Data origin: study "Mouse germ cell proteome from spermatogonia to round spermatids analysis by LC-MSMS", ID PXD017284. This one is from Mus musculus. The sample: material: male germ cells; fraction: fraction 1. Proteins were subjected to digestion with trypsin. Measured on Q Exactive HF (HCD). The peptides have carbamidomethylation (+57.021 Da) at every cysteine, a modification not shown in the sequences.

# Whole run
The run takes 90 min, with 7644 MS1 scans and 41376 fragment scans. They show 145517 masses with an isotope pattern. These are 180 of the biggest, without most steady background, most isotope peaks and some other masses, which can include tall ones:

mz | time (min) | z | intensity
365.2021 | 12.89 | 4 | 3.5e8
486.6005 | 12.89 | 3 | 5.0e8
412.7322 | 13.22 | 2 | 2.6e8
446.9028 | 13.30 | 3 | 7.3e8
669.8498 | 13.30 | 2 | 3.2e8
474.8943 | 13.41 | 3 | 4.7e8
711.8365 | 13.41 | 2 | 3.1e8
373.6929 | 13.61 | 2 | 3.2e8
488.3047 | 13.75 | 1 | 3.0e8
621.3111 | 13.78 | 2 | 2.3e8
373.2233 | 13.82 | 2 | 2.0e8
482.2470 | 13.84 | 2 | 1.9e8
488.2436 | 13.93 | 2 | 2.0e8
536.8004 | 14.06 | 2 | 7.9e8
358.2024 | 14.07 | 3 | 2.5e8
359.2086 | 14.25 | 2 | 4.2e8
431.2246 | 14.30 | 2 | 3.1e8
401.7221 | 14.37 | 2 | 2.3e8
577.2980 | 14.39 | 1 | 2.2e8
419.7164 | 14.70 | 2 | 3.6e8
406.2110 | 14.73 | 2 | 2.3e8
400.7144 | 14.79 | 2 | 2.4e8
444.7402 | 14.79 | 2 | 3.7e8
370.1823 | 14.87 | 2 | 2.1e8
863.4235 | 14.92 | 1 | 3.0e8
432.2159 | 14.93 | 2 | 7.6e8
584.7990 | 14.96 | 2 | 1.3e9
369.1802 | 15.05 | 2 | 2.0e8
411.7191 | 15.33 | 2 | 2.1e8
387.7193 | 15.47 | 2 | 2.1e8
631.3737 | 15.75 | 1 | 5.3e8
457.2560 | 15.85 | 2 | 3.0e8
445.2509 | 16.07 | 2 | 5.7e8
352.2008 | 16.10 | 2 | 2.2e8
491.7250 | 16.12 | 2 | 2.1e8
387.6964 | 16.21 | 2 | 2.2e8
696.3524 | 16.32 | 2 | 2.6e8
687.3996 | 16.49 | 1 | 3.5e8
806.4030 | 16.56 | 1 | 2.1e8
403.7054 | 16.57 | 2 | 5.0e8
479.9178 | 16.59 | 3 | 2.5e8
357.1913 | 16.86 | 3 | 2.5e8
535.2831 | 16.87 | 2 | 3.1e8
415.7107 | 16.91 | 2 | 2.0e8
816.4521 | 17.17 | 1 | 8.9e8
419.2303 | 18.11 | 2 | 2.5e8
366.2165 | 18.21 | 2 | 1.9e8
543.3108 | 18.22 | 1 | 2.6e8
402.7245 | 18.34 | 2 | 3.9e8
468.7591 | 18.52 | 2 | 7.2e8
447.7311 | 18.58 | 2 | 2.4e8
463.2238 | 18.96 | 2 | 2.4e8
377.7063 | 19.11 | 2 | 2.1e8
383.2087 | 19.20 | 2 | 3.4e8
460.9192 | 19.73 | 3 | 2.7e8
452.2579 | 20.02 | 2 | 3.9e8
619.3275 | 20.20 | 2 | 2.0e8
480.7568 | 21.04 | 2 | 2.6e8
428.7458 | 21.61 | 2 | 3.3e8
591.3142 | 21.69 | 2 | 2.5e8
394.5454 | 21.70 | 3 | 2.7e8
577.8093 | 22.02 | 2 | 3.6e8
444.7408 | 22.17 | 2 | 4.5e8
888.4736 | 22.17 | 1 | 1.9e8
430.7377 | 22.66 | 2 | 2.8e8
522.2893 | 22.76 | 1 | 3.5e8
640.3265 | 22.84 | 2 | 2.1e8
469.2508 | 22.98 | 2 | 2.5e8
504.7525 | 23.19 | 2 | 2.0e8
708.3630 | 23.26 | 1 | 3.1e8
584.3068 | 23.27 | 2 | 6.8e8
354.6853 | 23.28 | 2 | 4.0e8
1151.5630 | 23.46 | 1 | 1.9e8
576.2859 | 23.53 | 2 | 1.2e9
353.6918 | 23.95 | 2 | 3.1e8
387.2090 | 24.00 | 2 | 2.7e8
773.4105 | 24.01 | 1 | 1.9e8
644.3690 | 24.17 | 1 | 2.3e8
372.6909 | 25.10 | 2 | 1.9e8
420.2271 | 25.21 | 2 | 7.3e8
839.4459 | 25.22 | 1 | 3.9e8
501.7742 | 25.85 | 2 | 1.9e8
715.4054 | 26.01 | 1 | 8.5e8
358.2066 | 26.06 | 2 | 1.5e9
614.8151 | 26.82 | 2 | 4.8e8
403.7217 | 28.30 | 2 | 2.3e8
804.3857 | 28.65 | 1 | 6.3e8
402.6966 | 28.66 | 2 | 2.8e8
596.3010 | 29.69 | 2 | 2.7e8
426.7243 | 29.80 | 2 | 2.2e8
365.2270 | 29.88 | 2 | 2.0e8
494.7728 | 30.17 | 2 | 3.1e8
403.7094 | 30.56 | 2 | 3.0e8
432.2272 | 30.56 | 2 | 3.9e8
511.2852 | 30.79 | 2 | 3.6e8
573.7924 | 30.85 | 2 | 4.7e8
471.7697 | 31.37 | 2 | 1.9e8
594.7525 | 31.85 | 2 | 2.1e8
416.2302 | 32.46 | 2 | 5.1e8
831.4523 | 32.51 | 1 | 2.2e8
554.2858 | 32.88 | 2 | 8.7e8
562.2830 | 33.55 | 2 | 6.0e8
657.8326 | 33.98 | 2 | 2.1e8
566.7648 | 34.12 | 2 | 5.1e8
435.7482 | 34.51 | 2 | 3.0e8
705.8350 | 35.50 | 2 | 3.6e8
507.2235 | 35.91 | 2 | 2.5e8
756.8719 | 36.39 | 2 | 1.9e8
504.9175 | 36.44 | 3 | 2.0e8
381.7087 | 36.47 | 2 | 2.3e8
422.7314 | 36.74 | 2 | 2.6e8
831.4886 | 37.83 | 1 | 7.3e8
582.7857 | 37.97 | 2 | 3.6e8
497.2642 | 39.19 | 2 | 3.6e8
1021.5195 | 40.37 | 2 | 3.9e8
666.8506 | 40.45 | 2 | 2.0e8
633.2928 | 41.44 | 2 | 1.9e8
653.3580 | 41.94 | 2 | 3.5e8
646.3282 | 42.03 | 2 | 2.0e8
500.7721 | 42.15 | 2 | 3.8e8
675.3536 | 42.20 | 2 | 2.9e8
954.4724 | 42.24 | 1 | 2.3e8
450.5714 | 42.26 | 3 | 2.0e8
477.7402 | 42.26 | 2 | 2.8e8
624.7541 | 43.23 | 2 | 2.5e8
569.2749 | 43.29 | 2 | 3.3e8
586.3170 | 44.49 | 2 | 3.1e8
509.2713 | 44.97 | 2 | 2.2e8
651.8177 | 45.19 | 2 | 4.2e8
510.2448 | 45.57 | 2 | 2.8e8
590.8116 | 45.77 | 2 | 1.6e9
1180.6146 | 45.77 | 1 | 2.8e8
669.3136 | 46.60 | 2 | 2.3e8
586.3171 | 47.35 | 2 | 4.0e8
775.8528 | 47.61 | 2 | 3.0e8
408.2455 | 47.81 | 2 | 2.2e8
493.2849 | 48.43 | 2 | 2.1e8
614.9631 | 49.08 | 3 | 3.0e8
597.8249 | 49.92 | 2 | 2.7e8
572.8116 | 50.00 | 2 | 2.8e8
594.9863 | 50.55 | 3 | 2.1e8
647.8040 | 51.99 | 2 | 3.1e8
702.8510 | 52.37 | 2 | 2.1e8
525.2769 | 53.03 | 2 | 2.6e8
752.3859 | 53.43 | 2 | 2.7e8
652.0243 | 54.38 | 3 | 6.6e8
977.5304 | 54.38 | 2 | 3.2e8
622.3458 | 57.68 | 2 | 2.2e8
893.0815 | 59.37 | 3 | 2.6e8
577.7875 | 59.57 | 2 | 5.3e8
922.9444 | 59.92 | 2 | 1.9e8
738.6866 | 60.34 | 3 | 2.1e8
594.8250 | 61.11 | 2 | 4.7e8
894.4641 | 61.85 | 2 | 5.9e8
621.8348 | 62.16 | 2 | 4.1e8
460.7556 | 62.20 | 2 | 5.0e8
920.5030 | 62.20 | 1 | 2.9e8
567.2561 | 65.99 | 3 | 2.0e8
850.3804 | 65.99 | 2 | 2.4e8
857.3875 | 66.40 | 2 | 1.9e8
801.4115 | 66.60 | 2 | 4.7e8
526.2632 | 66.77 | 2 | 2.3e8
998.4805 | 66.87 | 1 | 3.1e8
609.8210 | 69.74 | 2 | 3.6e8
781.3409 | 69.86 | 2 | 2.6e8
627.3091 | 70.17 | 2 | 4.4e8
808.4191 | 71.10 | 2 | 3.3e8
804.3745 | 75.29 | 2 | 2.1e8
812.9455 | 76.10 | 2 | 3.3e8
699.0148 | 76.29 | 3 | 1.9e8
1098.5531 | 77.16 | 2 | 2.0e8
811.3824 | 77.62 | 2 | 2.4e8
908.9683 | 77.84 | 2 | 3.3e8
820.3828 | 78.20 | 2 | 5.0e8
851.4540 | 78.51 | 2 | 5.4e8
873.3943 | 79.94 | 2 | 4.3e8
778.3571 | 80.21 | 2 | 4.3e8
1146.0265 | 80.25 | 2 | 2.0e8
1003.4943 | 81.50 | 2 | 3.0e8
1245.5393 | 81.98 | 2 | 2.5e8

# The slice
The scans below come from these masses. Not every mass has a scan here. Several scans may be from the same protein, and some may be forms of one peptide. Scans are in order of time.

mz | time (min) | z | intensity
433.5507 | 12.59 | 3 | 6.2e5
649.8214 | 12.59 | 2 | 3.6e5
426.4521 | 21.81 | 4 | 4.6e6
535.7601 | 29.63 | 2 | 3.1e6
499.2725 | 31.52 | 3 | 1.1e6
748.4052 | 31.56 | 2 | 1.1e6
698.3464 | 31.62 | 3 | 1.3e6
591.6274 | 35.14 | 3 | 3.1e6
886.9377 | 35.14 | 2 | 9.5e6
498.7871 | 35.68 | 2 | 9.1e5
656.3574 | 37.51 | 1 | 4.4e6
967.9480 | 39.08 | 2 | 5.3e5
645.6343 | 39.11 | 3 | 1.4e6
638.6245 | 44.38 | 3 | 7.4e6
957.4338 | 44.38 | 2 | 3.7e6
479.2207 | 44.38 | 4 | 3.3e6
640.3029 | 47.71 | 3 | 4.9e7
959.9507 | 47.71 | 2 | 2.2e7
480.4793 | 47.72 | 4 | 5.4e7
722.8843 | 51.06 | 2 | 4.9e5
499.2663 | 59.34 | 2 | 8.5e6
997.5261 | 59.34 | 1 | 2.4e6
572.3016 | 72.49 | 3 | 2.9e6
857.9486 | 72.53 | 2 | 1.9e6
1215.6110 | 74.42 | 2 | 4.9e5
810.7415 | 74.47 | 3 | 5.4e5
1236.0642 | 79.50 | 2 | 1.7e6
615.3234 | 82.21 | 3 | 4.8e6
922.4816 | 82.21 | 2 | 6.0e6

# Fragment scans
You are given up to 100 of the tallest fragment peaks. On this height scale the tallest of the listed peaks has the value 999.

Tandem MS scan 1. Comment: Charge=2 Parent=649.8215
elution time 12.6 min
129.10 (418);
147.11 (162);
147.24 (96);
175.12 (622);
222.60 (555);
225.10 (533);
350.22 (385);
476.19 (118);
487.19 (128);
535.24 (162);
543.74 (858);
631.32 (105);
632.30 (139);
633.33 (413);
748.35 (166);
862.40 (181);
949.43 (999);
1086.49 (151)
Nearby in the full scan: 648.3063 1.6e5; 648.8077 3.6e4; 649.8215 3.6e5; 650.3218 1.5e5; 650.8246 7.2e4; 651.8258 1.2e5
What each peak is:
175.12: y1+
633.33: y6+
748.35: y7+
862.40: y8+
949.43: y9+
1086.49: y10+
543.74: y10++
350.22: b3+
535.24: y10-NH3++
225.10: internal HS
Candidate: LVHSNDGTQTAR
How sure: firm
Source protein: Smoothelin (Smtn, Q921U8)

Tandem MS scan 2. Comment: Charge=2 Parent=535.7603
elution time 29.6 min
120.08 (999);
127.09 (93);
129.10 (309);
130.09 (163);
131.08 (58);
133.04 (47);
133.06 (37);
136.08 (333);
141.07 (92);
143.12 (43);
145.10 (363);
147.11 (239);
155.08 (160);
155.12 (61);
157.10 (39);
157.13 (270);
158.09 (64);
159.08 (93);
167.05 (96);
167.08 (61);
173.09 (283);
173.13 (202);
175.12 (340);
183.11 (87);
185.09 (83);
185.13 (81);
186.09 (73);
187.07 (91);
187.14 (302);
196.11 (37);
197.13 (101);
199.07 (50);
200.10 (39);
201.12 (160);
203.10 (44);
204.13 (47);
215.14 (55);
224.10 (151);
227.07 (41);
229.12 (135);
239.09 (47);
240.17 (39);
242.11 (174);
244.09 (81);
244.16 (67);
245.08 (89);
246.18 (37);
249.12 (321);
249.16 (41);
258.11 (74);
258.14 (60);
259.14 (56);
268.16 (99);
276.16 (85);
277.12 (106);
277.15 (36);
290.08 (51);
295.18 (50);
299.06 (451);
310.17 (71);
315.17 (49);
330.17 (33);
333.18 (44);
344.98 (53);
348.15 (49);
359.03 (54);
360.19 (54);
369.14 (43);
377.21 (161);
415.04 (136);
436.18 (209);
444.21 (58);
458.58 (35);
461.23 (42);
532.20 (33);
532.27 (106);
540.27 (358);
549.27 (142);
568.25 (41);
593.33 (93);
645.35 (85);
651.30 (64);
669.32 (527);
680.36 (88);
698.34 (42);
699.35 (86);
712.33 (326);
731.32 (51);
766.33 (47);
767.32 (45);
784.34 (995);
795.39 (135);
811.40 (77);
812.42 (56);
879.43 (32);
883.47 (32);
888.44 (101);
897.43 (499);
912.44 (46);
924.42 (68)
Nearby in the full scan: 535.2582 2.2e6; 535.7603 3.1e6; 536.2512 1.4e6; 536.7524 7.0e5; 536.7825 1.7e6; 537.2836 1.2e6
What each peak is:
147.11: y1+
436.18: y3+
549.27: y4+
712.33: y5+
811.40: y6+
912.44: y7+
159.08: b2+
129.10: y1-H2O+
130.09: y1-NH3+
258.14: y2-H2O+
348.15: y5-NH3++
141.07: b2-H2O+
242.11: b3-H2O+
131.08: a2+
133.04: imm(C(cam))
136.08: imm(Y)
Candidate: GTTVYLCEK
How sure: firm
Source protein: Exosome complex exonuclease RRP44 (Dis3, Q9CSH3)
Probable second peptide in the scan: ATLDEYTTR (2+), giving b2+ 173.09, y1+ 175.12, y2+ 276.16, y3+ 377.21, y4+ 540.27, y5+ 669.32, y6+ 784.34, y7+ 897.43

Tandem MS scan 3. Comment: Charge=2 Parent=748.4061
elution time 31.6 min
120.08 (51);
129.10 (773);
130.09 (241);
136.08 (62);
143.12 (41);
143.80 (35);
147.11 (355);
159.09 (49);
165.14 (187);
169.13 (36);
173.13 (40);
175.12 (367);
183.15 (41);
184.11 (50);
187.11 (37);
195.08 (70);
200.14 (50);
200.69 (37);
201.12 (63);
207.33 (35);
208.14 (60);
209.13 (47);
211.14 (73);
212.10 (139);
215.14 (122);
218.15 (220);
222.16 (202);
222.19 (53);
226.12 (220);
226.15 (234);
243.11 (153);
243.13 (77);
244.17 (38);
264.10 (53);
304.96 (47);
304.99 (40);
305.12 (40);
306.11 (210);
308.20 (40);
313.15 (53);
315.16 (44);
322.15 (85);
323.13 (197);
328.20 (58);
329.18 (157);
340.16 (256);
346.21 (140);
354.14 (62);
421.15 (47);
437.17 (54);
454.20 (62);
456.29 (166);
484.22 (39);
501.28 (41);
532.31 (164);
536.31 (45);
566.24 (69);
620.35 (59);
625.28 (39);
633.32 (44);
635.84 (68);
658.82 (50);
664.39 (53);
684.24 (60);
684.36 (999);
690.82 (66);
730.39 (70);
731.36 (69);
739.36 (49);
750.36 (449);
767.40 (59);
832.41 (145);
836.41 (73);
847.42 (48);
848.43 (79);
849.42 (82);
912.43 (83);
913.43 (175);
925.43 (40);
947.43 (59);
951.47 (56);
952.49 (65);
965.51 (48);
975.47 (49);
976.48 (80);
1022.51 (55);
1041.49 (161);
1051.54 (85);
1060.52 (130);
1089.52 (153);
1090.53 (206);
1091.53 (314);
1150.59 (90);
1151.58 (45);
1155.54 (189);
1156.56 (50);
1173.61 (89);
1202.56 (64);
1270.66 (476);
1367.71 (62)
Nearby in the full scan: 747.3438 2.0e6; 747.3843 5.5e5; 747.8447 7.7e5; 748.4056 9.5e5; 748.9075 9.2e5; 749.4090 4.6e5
What each peak is:
147.11: y1+
218.15: y2+
346.21: y3+
532.31: y5+
832.41: y8+
947.43: y9+
1060.52: y10+
1173.61: y11+
1270.66: y12+
635.84: y12++
1367.71: y13+
684.36: y13++
226.15: b2+
664.39: b6+
1051.54: b10+
1150.59: b11+
129.10: y1-H2O+
130.09: y1-NH3+
200.14: y2-H2O+
201.12: y2-NH3+
328.20: y3-H2O+
329.18: y3-NH3+
208.14: b2-H2O+
209.13: b2-NH3+
308.20: internal PPL
315.16: internal SVQ
536.31: internal PPLLN(+0.98)
Candidate: KPPLLN(+0.98)NADSVQAK
How sure: firm
Source protein: Poly [ADP-ribose] polymerase (Parp1, Q921K2)

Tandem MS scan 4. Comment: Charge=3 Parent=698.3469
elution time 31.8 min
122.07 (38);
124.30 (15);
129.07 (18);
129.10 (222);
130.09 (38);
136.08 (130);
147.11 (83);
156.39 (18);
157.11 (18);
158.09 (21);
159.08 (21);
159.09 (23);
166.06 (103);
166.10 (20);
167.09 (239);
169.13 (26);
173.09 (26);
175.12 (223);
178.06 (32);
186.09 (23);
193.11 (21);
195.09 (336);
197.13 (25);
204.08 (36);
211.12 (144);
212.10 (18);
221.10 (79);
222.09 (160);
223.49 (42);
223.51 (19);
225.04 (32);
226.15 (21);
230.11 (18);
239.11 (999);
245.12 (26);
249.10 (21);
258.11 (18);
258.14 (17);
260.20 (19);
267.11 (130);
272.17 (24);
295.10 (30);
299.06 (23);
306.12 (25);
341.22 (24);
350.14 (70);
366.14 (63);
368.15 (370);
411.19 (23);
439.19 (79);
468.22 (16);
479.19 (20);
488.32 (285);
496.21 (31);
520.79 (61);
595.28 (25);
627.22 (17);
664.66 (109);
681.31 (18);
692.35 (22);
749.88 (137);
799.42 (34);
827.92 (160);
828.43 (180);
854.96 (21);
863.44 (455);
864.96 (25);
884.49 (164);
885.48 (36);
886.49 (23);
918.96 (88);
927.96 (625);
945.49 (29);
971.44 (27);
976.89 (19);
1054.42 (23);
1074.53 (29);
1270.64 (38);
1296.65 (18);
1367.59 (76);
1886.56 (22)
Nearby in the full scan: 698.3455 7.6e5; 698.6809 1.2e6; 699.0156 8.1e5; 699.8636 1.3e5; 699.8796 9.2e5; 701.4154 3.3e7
What each peak is:
175.12: y1+
488.32: y4+
884.49: y8+
520.79: y9++
749.88: y14++
799.42: y15++
827.92: y16++
863.44: y17++
927.96: y18++
664.66: y19+++
239.11: b2+
368.15: b3+
439.19: b4+
496.21: b5+
595.28: b6+
157.11: y1-H2O+
158.09: y1-NH3+
245.12: y2-NH3+
1296.65: y12-NH3+
918.96: y18-H2O++
221.10: b2-H2O+
350.14: b3-H2O+
211.12: a2+
468.22: a5+
692.35: precursor-H2O+++
129.07: internal AG
186.09: internal GQ
249.10: internal HE-H2O
258.11: internal EAG
267.11: internal HE
828.43: y16++ isotope
Candidate: THEAGVGQSGERPPSDLISR
How sure: good
Source protein: Integrator complex subunit 8 (Ints8, Q80V86)

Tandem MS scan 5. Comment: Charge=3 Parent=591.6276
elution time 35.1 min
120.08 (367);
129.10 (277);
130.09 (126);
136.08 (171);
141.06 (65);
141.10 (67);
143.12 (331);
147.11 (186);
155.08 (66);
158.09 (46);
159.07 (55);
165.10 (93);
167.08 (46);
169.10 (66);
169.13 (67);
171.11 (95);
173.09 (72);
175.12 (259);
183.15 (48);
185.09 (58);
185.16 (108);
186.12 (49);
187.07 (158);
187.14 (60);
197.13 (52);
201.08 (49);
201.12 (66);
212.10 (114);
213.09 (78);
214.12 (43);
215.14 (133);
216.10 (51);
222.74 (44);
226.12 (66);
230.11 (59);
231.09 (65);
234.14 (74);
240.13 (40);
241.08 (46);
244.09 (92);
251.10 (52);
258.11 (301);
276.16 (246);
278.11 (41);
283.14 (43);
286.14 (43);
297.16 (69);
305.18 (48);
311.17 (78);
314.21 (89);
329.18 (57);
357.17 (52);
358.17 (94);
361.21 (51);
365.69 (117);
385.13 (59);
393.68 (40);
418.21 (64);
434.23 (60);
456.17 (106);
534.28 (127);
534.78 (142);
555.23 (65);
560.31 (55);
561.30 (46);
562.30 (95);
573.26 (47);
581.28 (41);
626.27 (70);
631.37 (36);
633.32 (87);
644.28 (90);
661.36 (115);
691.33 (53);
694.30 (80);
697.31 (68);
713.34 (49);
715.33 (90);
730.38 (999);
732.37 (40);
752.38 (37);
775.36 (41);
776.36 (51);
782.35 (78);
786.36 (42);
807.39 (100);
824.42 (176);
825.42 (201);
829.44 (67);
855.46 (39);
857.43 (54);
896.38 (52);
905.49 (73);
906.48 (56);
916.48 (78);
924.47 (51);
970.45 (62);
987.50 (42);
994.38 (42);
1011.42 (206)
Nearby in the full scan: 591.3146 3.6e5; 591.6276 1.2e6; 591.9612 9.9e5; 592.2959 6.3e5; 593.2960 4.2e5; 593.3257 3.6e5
What each peak is:
175.12: y1+
434.23: y4+
562.30: y5+
633.32: y6+
730.38: y7+
365.69: y7++
829.44: y8+
916.48: y9+
573.26: b6+
644.28: b7+
715.33: b8+
786.36: b9+
158.09: y1-NH3+
165.10: y3-H2O++
713.34: y7-NH3+
241.08: b2-H2O+
385.13: b4-H2O+
456.17: b5-H2O+
555.23: b6-H2O+
626.27: b7-H2O+
697.31: b8-H2O+
231.09: a2+
212.10: internal AAS-H2O
214.12: internal AAA
216.10: internal SGA
230.11: internal AAS
297.16: internal PAQ
329.18: internal AASV
Candidate: EESGAVAAAASVPAQSTAR
How sure: firm
Source protein: Apoptosis-associated speck-like protein containing a CARD (Pycard, Q9EPB4)
Probable second peptide in the scan: ADAVYTGLNTR (2+), giving b2+ 187.07, b3+ 258.11, y2+ 276.16, b4+ 357.17, y6+ 661.36, y7+ 824.42

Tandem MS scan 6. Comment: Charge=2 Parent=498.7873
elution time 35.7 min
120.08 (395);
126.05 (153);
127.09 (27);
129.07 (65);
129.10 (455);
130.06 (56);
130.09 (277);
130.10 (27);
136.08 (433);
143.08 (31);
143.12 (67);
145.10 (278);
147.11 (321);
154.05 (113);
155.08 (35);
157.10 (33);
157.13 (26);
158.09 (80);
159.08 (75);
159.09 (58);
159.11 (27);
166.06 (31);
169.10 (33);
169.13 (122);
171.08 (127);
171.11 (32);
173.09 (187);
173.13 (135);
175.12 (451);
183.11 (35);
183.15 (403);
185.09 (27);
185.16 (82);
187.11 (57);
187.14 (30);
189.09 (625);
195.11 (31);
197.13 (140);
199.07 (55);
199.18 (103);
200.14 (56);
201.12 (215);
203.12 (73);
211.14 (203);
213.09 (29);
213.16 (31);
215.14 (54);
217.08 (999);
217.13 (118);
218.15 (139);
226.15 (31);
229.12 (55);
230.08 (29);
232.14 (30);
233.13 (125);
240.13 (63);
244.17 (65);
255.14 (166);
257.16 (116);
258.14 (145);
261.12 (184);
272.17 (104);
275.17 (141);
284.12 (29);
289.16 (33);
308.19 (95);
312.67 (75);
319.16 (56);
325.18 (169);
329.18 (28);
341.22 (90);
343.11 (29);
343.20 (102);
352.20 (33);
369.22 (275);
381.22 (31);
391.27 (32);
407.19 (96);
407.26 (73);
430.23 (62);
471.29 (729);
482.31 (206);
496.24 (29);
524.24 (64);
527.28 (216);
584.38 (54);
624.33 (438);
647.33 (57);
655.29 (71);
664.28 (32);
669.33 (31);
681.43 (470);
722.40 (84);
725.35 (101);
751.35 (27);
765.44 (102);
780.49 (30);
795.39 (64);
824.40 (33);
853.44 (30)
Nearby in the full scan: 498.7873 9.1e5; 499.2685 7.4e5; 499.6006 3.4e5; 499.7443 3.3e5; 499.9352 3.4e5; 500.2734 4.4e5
What each peak is:
147.11: y1+
275.17: y2+
471.29: y4+
584.38: y5+
681.43: y6+
341.22: y6++
780.49: y7+
217.08: b2+
722.40: b7+
129.10: y1-H2O+
130.09: y1-NH3+
257.16: y2-H2O+
258.14: y2-NH3+
199.07: b2-H2O+
189.09: a2+
308.19: internal PLP
325.18: internal PVQ
407.26: internal VPLP
Candidate: SEVPLPVQK
How sure: firm
Source protein: Meiosis regulator and mRNA stability factor 1 (Marf1, Q8BJ34)

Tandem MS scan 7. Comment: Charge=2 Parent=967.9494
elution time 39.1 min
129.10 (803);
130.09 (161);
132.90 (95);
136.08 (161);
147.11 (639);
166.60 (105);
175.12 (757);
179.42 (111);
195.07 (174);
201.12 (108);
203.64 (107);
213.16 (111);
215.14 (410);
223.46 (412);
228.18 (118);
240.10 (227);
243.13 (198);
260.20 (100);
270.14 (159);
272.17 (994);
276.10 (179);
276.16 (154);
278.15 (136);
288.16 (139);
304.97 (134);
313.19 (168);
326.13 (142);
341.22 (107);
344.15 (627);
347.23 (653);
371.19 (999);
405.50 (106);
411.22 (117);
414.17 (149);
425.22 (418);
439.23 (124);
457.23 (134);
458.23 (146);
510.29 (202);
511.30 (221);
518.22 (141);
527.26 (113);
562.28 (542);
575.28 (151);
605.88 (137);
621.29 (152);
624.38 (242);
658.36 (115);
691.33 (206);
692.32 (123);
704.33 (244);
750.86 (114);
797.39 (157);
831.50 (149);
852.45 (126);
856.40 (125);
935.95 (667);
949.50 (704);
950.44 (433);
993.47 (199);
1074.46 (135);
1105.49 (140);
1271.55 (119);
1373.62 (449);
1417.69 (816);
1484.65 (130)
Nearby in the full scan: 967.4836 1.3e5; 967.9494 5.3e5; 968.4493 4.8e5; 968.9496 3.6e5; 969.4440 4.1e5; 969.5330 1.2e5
What each peak is:
147.11: y1+
278.15: y2+
425.22: y3+
562.28: y4+
691.33: y5+
1105.49: y9+
1417.69: y12+
243.13: b2+
371.19: b3+
518.22: b4+
1074.46: b9+
1373.62: b12+
129.10: y1-H2O+
130.09: y1-NH3+
215.14: a2+
935.95: precursor-CH4SO++
313.19: internal PSK
414.17: internal EHF
Candidate: LEQM(+15.99)PSKEDAVEHFMK
How sure: firm
Source protein: Poly [ADP-ribose] polymerase (Parp1, Q921K2)

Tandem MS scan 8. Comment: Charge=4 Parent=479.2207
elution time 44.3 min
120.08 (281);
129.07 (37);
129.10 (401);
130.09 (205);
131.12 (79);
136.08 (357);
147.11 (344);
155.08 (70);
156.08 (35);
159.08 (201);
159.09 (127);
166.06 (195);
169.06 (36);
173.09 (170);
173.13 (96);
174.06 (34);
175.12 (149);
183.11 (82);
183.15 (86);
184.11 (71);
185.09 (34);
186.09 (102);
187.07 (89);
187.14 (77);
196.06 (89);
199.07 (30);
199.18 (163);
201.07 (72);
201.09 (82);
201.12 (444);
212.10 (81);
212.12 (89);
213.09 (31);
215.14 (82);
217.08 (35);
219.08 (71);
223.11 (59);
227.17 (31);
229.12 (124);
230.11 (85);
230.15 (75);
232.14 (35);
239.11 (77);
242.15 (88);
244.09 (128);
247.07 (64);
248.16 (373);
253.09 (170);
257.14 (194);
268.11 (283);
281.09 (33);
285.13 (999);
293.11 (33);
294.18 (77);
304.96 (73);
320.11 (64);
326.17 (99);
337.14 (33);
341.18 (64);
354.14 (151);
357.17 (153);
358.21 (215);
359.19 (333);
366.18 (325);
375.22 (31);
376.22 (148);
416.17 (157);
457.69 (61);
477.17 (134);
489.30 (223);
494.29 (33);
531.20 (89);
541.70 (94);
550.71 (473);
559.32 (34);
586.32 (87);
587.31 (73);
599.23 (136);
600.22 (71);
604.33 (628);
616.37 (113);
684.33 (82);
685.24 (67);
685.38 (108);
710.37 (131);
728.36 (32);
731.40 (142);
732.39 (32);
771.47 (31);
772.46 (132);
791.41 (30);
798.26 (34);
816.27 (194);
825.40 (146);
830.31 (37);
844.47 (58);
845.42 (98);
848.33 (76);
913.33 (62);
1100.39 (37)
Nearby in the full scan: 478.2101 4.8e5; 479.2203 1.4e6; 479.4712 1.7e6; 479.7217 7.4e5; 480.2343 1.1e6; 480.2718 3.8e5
What each peak is:
147.11: y1+
248.16: y2+
376.22: y3+
489.30: y4+
604.33: y5+
285.13: b2+
416.17: b3+
531.20: b4+
848.33: b7+
550.71: b9++
599.23: b10++
129.10: y1-H2O+
130.09: y1-NH3+
230.15: y2-H2O+
358.21: y3-H2O+
359.19: y3-NH3+
586.32: y5-H2O+
600.22: b5-H2O+
830.31: b7-H2O+
541.70: b9-H2O++
257.14: a2+
185.09: internal DP-CO
199.07: internal SE-H2O
201.12: internal ID-CO
212.10: internal QT-H2O
213.09: internal DP
217.08: internal SE
219.08: internal MD-CO
229.12: internal ID
230.11: internal QT
239.11: internal TH
242.15: internal LQ
247.07: internal MD
253.09: internal HD
326.17: internal DPI
354.14: internal THD
357.17: internal DLQ
120.08: imm(F)
Candidate: FHMDSETHDPIDLQTK
How sure: firm
Source protein: Exosome complex exonuclease RRP44 (Dis3, Q9CSH3)

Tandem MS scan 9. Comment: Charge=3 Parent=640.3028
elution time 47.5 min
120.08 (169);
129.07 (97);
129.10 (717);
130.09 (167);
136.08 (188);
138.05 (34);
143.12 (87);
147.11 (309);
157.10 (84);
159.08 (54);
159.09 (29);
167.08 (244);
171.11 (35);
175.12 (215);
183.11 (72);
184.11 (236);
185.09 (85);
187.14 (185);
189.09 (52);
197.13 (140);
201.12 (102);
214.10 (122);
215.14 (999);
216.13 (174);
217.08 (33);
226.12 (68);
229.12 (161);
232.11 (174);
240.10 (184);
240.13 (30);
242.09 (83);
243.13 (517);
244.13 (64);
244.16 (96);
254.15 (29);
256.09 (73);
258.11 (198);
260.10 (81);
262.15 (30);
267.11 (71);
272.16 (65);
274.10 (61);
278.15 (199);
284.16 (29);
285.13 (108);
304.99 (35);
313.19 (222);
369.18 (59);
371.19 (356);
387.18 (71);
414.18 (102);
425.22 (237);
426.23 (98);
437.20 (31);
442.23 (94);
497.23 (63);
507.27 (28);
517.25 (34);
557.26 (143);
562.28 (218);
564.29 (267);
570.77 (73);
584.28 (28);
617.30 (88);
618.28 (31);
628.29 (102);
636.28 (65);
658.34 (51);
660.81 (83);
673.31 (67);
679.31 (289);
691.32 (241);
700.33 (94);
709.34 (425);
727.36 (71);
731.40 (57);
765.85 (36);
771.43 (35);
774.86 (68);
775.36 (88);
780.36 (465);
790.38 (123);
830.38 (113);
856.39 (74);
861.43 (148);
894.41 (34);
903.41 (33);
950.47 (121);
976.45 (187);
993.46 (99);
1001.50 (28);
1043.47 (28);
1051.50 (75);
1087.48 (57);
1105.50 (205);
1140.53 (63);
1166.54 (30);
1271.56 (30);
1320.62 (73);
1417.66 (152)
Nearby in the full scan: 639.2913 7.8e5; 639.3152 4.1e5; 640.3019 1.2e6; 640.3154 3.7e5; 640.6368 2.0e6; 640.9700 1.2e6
Compared with scan 7, the neutral mass is about 16.00 Da lighter. Recurring here: scan 7's b3+, y1+, y2+, y3+, y4+, y5+, y9+ and y12+.
What each peak is:
147.11: y1+
278.15: y2+
425.22: y3+
562.28: y4+
691.32: y5+
790.38: y6+
861.43: y7+
976.45: y8+
1105.50: y9+
617.30: y10++
1320.62: y11+
660.81: y11++
1417.66: y12+
709.34: y12++
774.86: y13++
903.41: y15++
243.13: b2+
371.19: b3+
679.31: b12++
129.10: y1-H2O+
130.09: y1-NH3+
673.31: y5-H2O+
387.18: y6-NH3++
1087.48: y9-H2O+
700.33: y12-H2O++
830.38: y14-NH3++
894.41: y15-H2O++
215.14: a2+
143.12: internal AV-CO
157.10: internal PS-CO
167.08: internal PS-H2O
171.11: internal AV
185.09: internal PS
201.12: internal VE-CO
216.13: internal SK
229.12: internal VE
232.11: internal QM-CO
240.10: internal EQ-H2O
258.11: internal EQ
260.10: internal QM
267.11: internal EH
285.13: internal HF
313.19: internal PSK
414.18: internal EHF
442.23: internal PSKE
628.29: internal PSKEDA
120.08: imm(F)
775.36: y13++ isotope
Candidate: LEQMPSKEDAVEHFMK
How sure: firm
Source protein: Poly [ADP-ribose] polymerase (Parp1, Q921K2)

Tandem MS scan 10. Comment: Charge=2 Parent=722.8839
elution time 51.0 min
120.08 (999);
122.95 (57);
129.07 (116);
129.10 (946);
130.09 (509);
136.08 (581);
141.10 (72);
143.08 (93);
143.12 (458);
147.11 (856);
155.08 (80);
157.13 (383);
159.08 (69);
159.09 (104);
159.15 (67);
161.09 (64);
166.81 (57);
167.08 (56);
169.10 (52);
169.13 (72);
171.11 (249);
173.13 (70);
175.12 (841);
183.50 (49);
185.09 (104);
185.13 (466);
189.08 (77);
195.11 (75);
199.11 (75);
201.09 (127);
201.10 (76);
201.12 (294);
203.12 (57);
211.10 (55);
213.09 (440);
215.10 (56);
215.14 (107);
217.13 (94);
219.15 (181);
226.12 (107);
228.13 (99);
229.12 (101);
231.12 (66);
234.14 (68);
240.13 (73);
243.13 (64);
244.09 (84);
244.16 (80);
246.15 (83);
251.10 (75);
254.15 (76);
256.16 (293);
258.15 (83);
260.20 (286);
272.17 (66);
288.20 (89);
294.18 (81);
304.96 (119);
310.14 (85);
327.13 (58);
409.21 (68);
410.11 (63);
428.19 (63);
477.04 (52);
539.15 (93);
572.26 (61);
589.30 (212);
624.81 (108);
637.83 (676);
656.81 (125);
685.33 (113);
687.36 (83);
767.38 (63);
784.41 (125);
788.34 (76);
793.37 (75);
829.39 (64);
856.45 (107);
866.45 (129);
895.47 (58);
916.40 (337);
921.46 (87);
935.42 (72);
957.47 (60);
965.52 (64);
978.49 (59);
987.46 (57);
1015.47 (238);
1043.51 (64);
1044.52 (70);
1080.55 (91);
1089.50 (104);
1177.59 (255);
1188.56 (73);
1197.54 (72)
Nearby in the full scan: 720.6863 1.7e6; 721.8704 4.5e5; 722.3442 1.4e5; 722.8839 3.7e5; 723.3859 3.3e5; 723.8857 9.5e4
What each peak is:
147.11: y1+
260.20: y2+
866.45: y7+
965.52: y8+
1080.55: y9+
1177.59: y10+
589.30: y10++
637.83: y11++
687.36: y12++
171.11: b2+
129.10: y1-H2O+
130.09: y1-NH3+
143.12: a2+
294.18: internal VPP
310.14: internal PPD
409.21: internal VPPD
572.26: internal PPDVY
136.08: imm(Y)
Candidate: AVPPDVYTDQVIK
How sure: firm
Source protein: Integrator complex subunit 8 (Ints8, Q80V86)

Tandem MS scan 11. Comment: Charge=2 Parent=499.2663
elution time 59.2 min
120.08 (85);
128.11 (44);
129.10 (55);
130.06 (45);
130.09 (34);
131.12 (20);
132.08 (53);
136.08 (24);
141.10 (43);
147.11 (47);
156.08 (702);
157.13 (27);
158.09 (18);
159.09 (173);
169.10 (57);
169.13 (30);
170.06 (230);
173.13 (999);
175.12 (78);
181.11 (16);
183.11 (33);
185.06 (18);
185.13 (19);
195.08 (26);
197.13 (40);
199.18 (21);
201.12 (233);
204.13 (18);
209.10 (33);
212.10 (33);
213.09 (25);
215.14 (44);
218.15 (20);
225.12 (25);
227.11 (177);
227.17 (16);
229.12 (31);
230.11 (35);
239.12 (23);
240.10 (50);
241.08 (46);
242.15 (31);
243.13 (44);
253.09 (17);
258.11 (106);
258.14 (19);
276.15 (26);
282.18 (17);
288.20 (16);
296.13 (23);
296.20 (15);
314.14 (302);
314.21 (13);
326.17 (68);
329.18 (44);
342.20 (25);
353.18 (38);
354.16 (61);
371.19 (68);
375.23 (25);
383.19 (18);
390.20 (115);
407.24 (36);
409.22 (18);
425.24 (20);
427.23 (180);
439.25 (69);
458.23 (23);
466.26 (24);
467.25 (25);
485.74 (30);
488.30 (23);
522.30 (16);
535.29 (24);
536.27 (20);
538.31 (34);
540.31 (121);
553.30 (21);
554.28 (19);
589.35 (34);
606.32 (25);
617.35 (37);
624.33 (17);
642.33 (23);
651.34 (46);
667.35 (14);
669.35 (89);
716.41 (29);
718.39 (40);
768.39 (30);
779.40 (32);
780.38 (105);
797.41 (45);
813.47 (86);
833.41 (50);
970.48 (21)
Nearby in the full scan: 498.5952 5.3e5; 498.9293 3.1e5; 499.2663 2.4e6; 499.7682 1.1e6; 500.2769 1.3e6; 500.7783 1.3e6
What each peak is:
156.08: y1+
227.11: y2+
314.14: y3+
427.23: y4+
540.31: y5+
669.35: y6+
797.41: y7+
201.12: b2+
329.18: b3+
458.23: b4+
209.10: y2-H2O+
296.13: y3-H2O+
409.22: y4-H2O+
522.30: y5-H2O+
651.34: y6-H2O+
779.40: y7-H2O+
780.38: y7-NH3+
390.20: y7-H2O++
183.11: b2-H2O+
553.30: b5-H2O+
554.28: b5-NH3+
173.13: a2+
199.18: internal LL-CO
215.14: internal EL-CO
225.12: internal EL-H2O
227.17: internal LL
230.11: internal QE-CO
240.10: internal QE-H2O
242.15: internal LQ
243.13: internal EL
258.11: internal QE
296.20: internal LLS-H2O
314.21: internal LLS
353.18: internal LQE-H2O
371.19: internal LQE
Candidate: SLQELLSAH
How sure: firm
Source protein: Poly [ADP-ribose] polymerase (Parp1, Q921K2)

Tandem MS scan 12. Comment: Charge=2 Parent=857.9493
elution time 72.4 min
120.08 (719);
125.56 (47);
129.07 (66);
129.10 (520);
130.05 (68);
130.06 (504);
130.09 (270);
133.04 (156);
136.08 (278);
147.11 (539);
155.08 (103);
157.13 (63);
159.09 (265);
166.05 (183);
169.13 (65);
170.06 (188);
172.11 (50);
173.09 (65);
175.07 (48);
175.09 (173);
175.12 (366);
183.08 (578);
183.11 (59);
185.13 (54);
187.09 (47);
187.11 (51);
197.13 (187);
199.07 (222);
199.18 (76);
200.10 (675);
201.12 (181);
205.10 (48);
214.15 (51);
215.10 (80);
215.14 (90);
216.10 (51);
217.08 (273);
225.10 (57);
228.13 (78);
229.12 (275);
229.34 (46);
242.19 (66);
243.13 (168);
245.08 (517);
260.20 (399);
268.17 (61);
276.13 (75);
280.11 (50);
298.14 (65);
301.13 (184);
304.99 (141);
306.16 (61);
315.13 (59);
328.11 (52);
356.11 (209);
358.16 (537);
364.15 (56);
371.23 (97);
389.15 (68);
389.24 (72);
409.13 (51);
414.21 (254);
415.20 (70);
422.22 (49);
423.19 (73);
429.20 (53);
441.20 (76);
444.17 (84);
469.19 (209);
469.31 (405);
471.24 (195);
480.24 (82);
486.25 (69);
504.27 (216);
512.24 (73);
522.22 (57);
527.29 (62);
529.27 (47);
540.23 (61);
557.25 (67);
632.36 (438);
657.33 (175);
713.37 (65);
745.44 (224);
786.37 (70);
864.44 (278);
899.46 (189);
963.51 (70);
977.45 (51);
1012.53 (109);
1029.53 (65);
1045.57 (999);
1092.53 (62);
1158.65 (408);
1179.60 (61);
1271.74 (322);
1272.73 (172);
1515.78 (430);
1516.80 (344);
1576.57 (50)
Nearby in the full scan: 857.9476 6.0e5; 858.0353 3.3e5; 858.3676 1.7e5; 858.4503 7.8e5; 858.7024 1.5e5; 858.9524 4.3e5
What each peak is:
147.11: y1+
260.20: y2+
389.24: y3+
504.27: y4+
632.36: y5+
745.44: y6+
1045.57: y8+
1158.65: y9+
1271.74: y10+
200.10: b2+
315.13: b3+
444.17: b4+
557.25: b5+
129.10: y1-H2O+
130.09: y1-NH3+
242.19: y2-H2O+
371.23: y3-H2O+
486.25: y4-H2O+
183.08: b2-NH3+
540.23: b5-NH3+
172.11: a2+
358.16: internal N(+0.98)EL
414.21: internal IWN
471.24: internal N(+0.98)ELI
159.09: imm(W)
Candidate: AQN(+0.98)ELIWNIKDELK
How sure: firm
Source protein: Poly [ADP-ribose] polymerase (Parp1, Q921K2)

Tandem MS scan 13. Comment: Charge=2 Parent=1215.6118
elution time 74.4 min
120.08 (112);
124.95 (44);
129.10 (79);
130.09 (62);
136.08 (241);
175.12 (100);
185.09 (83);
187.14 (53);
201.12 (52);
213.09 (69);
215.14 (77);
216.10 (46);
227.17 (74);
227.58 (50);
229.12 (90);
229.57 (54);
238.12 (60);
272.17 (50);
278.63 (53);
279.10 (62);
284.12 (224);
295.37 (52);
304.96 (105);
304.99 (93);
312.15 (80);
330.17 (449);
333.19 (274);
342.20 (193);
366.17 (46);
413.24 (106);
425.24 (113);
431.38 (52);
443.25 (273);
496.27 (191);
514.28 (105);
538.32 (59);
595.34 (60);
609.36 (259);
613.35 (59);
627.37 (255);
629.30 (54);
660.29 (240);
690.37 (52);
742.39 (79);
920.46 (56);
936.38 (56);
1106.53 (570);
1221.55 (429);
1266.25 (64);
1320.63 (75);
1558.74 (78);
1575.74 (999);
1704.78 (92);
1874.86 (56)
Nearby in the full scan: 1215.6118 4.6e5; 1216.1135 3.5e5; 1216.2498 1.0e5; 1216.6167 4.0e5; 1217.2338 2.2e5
What each peak is:
690.37: y7+
920.46: y9+
1106.53: y11+
1221.55: y12+
1320.63: y13+
1575.74: y16+
1704.78: y17+
215.14: b2+
330.17: b3+
443.25: b4+
627.37: b6+
129.10: y1-H2O+
130.09: y1-NH3+
1558.74: y16-NH3+
312.15: b3-H2O+
425.24: b4-H2O+
538.32: b5-H2O+
609.36: b6-H2O+
187.14: a2+
201.12: internal TV
227.17: internal LL
229.12: internal LD
284.12: internal EPG
342.20: internal LDL
413.24: internal DLLA
Candidate: TLDLLAVEPGTVN(+0.98)GETENSTAGLK
How sure: good
Source protein: Integrator complex subunit 8 (Ints8, Q80V86)

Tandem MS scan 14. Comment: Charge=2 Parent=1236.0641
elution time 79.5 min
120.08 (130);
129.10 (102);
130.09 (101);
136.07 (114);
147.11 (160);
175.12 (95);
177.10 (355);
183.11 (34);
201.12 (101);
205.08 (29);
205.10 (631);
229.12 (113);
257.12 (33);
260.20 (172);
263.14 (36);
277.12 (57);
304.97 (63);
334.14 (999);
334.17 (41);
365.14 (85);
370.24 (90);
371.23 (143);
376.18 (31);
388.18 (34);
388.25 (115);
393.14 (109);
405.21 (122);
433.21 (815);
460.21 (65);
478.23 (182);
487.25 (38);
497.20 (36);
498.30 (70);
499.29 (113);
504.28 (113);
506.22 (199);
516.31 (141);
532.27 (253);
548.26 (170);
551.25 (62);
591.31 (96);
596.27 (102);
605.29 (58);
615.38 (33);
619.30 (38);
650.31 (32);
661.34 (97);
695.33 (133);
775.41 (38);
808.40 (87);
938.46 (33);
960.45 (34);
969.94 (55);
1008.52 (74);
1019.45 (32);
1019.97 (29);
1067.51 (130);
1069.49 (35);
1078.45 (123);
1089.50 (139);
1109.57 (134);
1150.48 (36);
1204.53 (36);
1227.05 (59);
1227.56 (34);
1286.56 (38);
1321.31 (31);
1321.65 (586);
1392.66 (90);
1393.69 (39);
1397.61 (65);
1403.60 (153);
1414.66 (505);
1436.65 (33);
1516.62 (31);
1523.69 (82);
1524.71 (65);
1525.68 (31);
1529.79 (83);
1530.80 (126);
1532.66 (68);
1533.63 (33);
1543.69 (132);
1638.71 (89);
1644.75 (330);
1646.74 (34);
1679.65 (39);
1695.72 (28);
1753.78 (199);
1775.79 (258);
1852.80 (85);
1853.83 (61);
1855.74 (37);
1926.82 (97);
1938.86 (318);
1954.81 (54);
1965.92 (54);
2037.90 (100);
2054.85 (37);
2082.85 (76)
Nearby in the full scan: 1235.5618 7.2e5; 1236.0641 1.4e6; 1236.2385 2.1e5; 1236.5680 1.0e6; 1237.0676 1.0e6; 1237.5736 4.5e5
What each peak is:
175.12: y1+
548.26: y4+
661.34: y5+
808.40: y6+
1008.52: y8+
1109.57: y9+
1321.65: y11+
1436.65: y12+
1523.69: y13+
1638.71: y14+
1753.78: y15+
1852.80: y16+
1965.92: y17+
229.12: b2+
506.22: b5+
619.30: b6+
1150.48: b11+
2037.90: b19+
1532.66: b15-H2O+
1533.63: b15-NH3+
201.12: a2+
478.23: a5+
591.31: a6+
1227.05: precursor-H2O++
1227.56: precursor-NH3++
334.17: internal GYL
393.14: internal N(+0.98)GGY
120.08: imm(F)
136.07: imm(Y)
Candidate: LN(+0.98)GGYLVDDSDPDTSLFINVCR
How sure: firm
Source protein: Cation-independent mannose-6-phosphate receptor (Igf2r, Q07113)

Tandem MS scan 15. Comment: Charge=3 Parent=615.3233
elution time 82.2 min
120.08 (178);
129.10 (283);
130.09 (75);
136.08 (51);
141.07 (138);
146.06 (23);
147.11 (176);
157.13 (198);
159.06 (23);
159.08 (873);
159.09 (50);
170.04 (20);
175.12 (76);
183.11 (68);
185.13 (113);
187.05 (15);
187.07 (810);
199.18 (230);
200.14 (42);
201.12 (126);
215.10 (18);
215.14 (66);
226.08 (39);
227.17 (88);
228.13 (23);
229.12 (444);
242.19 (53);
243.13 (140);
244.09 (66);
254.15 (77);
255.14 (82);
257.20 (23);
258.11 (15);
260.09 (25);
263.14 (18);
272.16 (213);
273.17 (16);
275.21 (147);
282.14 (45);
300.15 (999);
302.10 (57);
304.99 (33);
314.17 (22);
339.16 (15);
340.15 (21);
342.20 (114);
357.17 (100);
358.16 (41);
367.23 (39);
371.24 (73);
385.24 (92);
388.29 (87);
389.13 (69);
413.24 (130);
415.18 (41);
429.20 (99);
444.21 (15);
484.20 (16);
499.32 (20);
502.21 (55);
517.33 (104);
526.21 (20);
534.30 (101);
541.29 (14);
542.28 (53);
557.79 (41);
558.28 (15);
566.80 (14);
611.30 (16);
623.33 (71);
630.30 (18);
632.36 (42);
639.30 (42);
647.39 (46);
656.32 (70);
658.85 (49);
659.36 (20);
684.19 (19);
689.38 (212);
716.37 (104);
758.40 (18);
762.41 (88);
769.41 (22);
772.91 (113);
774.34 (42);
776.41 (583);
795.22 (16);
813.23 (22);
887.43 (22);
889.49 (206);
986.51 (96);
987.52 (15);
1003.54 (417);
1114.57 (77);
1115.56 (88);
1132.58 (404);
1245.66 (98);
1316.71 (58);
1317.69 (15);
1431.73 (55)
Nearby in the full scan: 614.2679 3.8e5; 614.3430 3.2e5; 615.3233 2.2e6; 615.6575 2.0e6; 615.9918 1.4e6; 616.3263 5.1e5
What each peak is:
147.11: y1+
275.21: y2+
388.29: y3+
517.33: y4+
632.36: y5+
689.38: y6+
776.41: y7+
889.49: y8+
1003.54: y9+
1132.58: y10+
566.80: y10++
1245.66: y11+
623.33: y11++
1316.71: y12+
658.85: y12++
1431.73: y13+
716.37: y13++
772.91: y14++
187.07: b2+
300.15: b3+
413.24: b4+
129.10: y1-H2O+
130.09: y1-NH3+
257.20: y2-H2O+
499.32: y4-H2O+
758.40: y7-H2O+
986.51: y9-NH3+
1114.57: y10-H2O+
1115.56: y10-NH3+
557.79: y10-H2O++
558.28: y10-NH3++
282.14: b3-H2O+
159.08: a2+
272.16: a3+
385.24: a4+
157.13: internal AI-CO
183.11: internal LS-H2O
185.13: internal AI
199.18: internal IL-CO
200.14: internal NL-CO
201.12: internal LS
215.14: internal LE-CO
226.08: internal EN-H2O
227.17: internal IL
228.13: internal NL
229.12: internal LD
242.19: internal LK
243.13: internal LE
244.09: internal EN
260.09: internal SGD
302.10: internal GDE
314.17: internal ALE
340.15: internal DEL-H2O
342.20: internal ILD
357.17: internal LEN
358.16: internal DEL
389.13: internal SGDE
415.18: internal GDEL
429.20: internal DALE
Candidate: DAILDALENLSGDELKK
How sure: firm
Source protein: Apoptosis-associated speck-like protein containing a CARD (Pycard, Q9EPB4)

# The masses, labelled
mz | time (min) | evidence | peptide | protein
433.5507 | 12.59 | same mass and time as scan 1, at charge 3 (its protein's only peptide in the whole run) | LVHSNDGTQTAR | Smtn (rests on one peptide)
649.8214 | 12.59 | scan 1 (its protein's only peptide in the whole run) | LVHSNDGTQTAR | Smtn (rests on one peptide)
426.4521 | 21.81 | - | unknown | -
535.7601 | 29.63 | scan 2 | GTTVYLCEK | Dis3
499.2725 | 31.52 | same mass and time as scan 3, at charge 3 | KPPLLN(+0.98)NADSVQAK | Parp1
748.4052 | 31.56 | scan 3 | KPPLLN(+0.98)NADSVQAK | Parp1
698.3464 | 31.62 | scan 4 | THEAGVGQSGERPPSDLISR | Ints8
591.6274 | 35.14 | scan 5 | EESGAVAAAASVPAQSTAR | Pycard
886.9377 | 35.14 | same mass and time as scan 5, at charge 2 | EESGAVAAAASVPAQSTAR | Pycard
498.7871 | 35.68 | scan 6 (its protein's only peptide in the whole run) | SEVPLPVQK | Marf1 (rests on one peptide)
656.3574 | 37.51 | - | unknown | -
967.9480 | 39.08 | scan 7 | LEQM(+15.99)PSKEDAVEHFMK | Parp1
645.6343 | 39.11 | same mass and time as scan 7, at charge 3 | LEQM(+15.99)PSKEDAVEHFMK | Parp1
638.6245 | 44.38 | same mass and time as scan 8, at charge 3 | FHMDSETHDPIDLQTK | Dis3
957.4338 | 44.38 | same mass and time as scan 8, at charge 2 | FHMDSETHDPIDLQTK | Dis3
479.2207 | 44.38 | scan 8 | FHMDSETHDPIDLQTK | Dis3
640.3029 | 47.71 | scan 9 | LEQMPSKEDAVEHFMK | Parp1
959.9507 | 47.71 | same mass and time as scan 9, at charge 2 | LEQMPSKEDAVEHFMK | Parp1
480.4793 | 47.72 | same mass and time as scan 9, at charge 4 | LEQMPSKEDAVEHFMK | Parp1
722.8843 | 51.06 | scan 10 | AVPPDVYTDQVIK | Ints8
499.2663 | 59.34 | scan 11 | SLQELLSAH | Parp1
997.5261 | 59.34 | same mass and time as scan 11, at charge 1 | SLQELLSAH | Parp1
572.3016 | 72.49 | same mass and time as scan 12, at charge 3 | AQN(+0.98)ELIWNIKDELK | Parp1
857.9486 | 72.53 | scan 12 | AQN(+0.98)ELIWNIKDELK | Parp1
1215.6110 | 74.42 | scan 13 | TLDLLAVEPGTVN(+0.98)GETENSTAGLK | Ints8
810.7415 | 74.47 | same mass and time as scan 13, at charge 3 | TLDLLAVEPGTVN(+0.98)GETENSTAGLK | Ints8
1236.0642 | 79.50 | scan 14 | LN(+0.98)GGYLVDDSDPDTSLFINVCR | Igf2r
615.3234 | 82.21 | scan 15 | DAILDALENLSGDELKK | Pycard
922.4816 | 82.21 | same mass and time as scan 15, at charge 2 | DAILDALENLSGDELKK | Pycard

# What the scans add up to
- Scans 2 and 8: 2 peptides of Exosome complex exonuclease RRP44 (Dis3, Q9CSH3). These scans cover residues 527-535 and 639-654 of its 958 residues.
- Scans 3, 7, 9, 11 and 12: 4 peptides of Poly [ADP-ribose] polymerase (Parp1, Q921K2). These scans cover residues 241-254, 469-477, 601-616 and 748-761 of its 1014 residues.
- Scans 4, 10 and 13: 3 peptides of Integrator complex subunit 8 (Ints8, Q80V86). These scans cover residues 219-242, 622-641 and 870-882 of its 995 residues.
- Scans 5 and 15: 2 peptides of Apoptosis-associated speck-like protein containing a CARD (Pycard, Q9EPB4). These scans cover residues 6-22 and 90-108 of its 193 residues.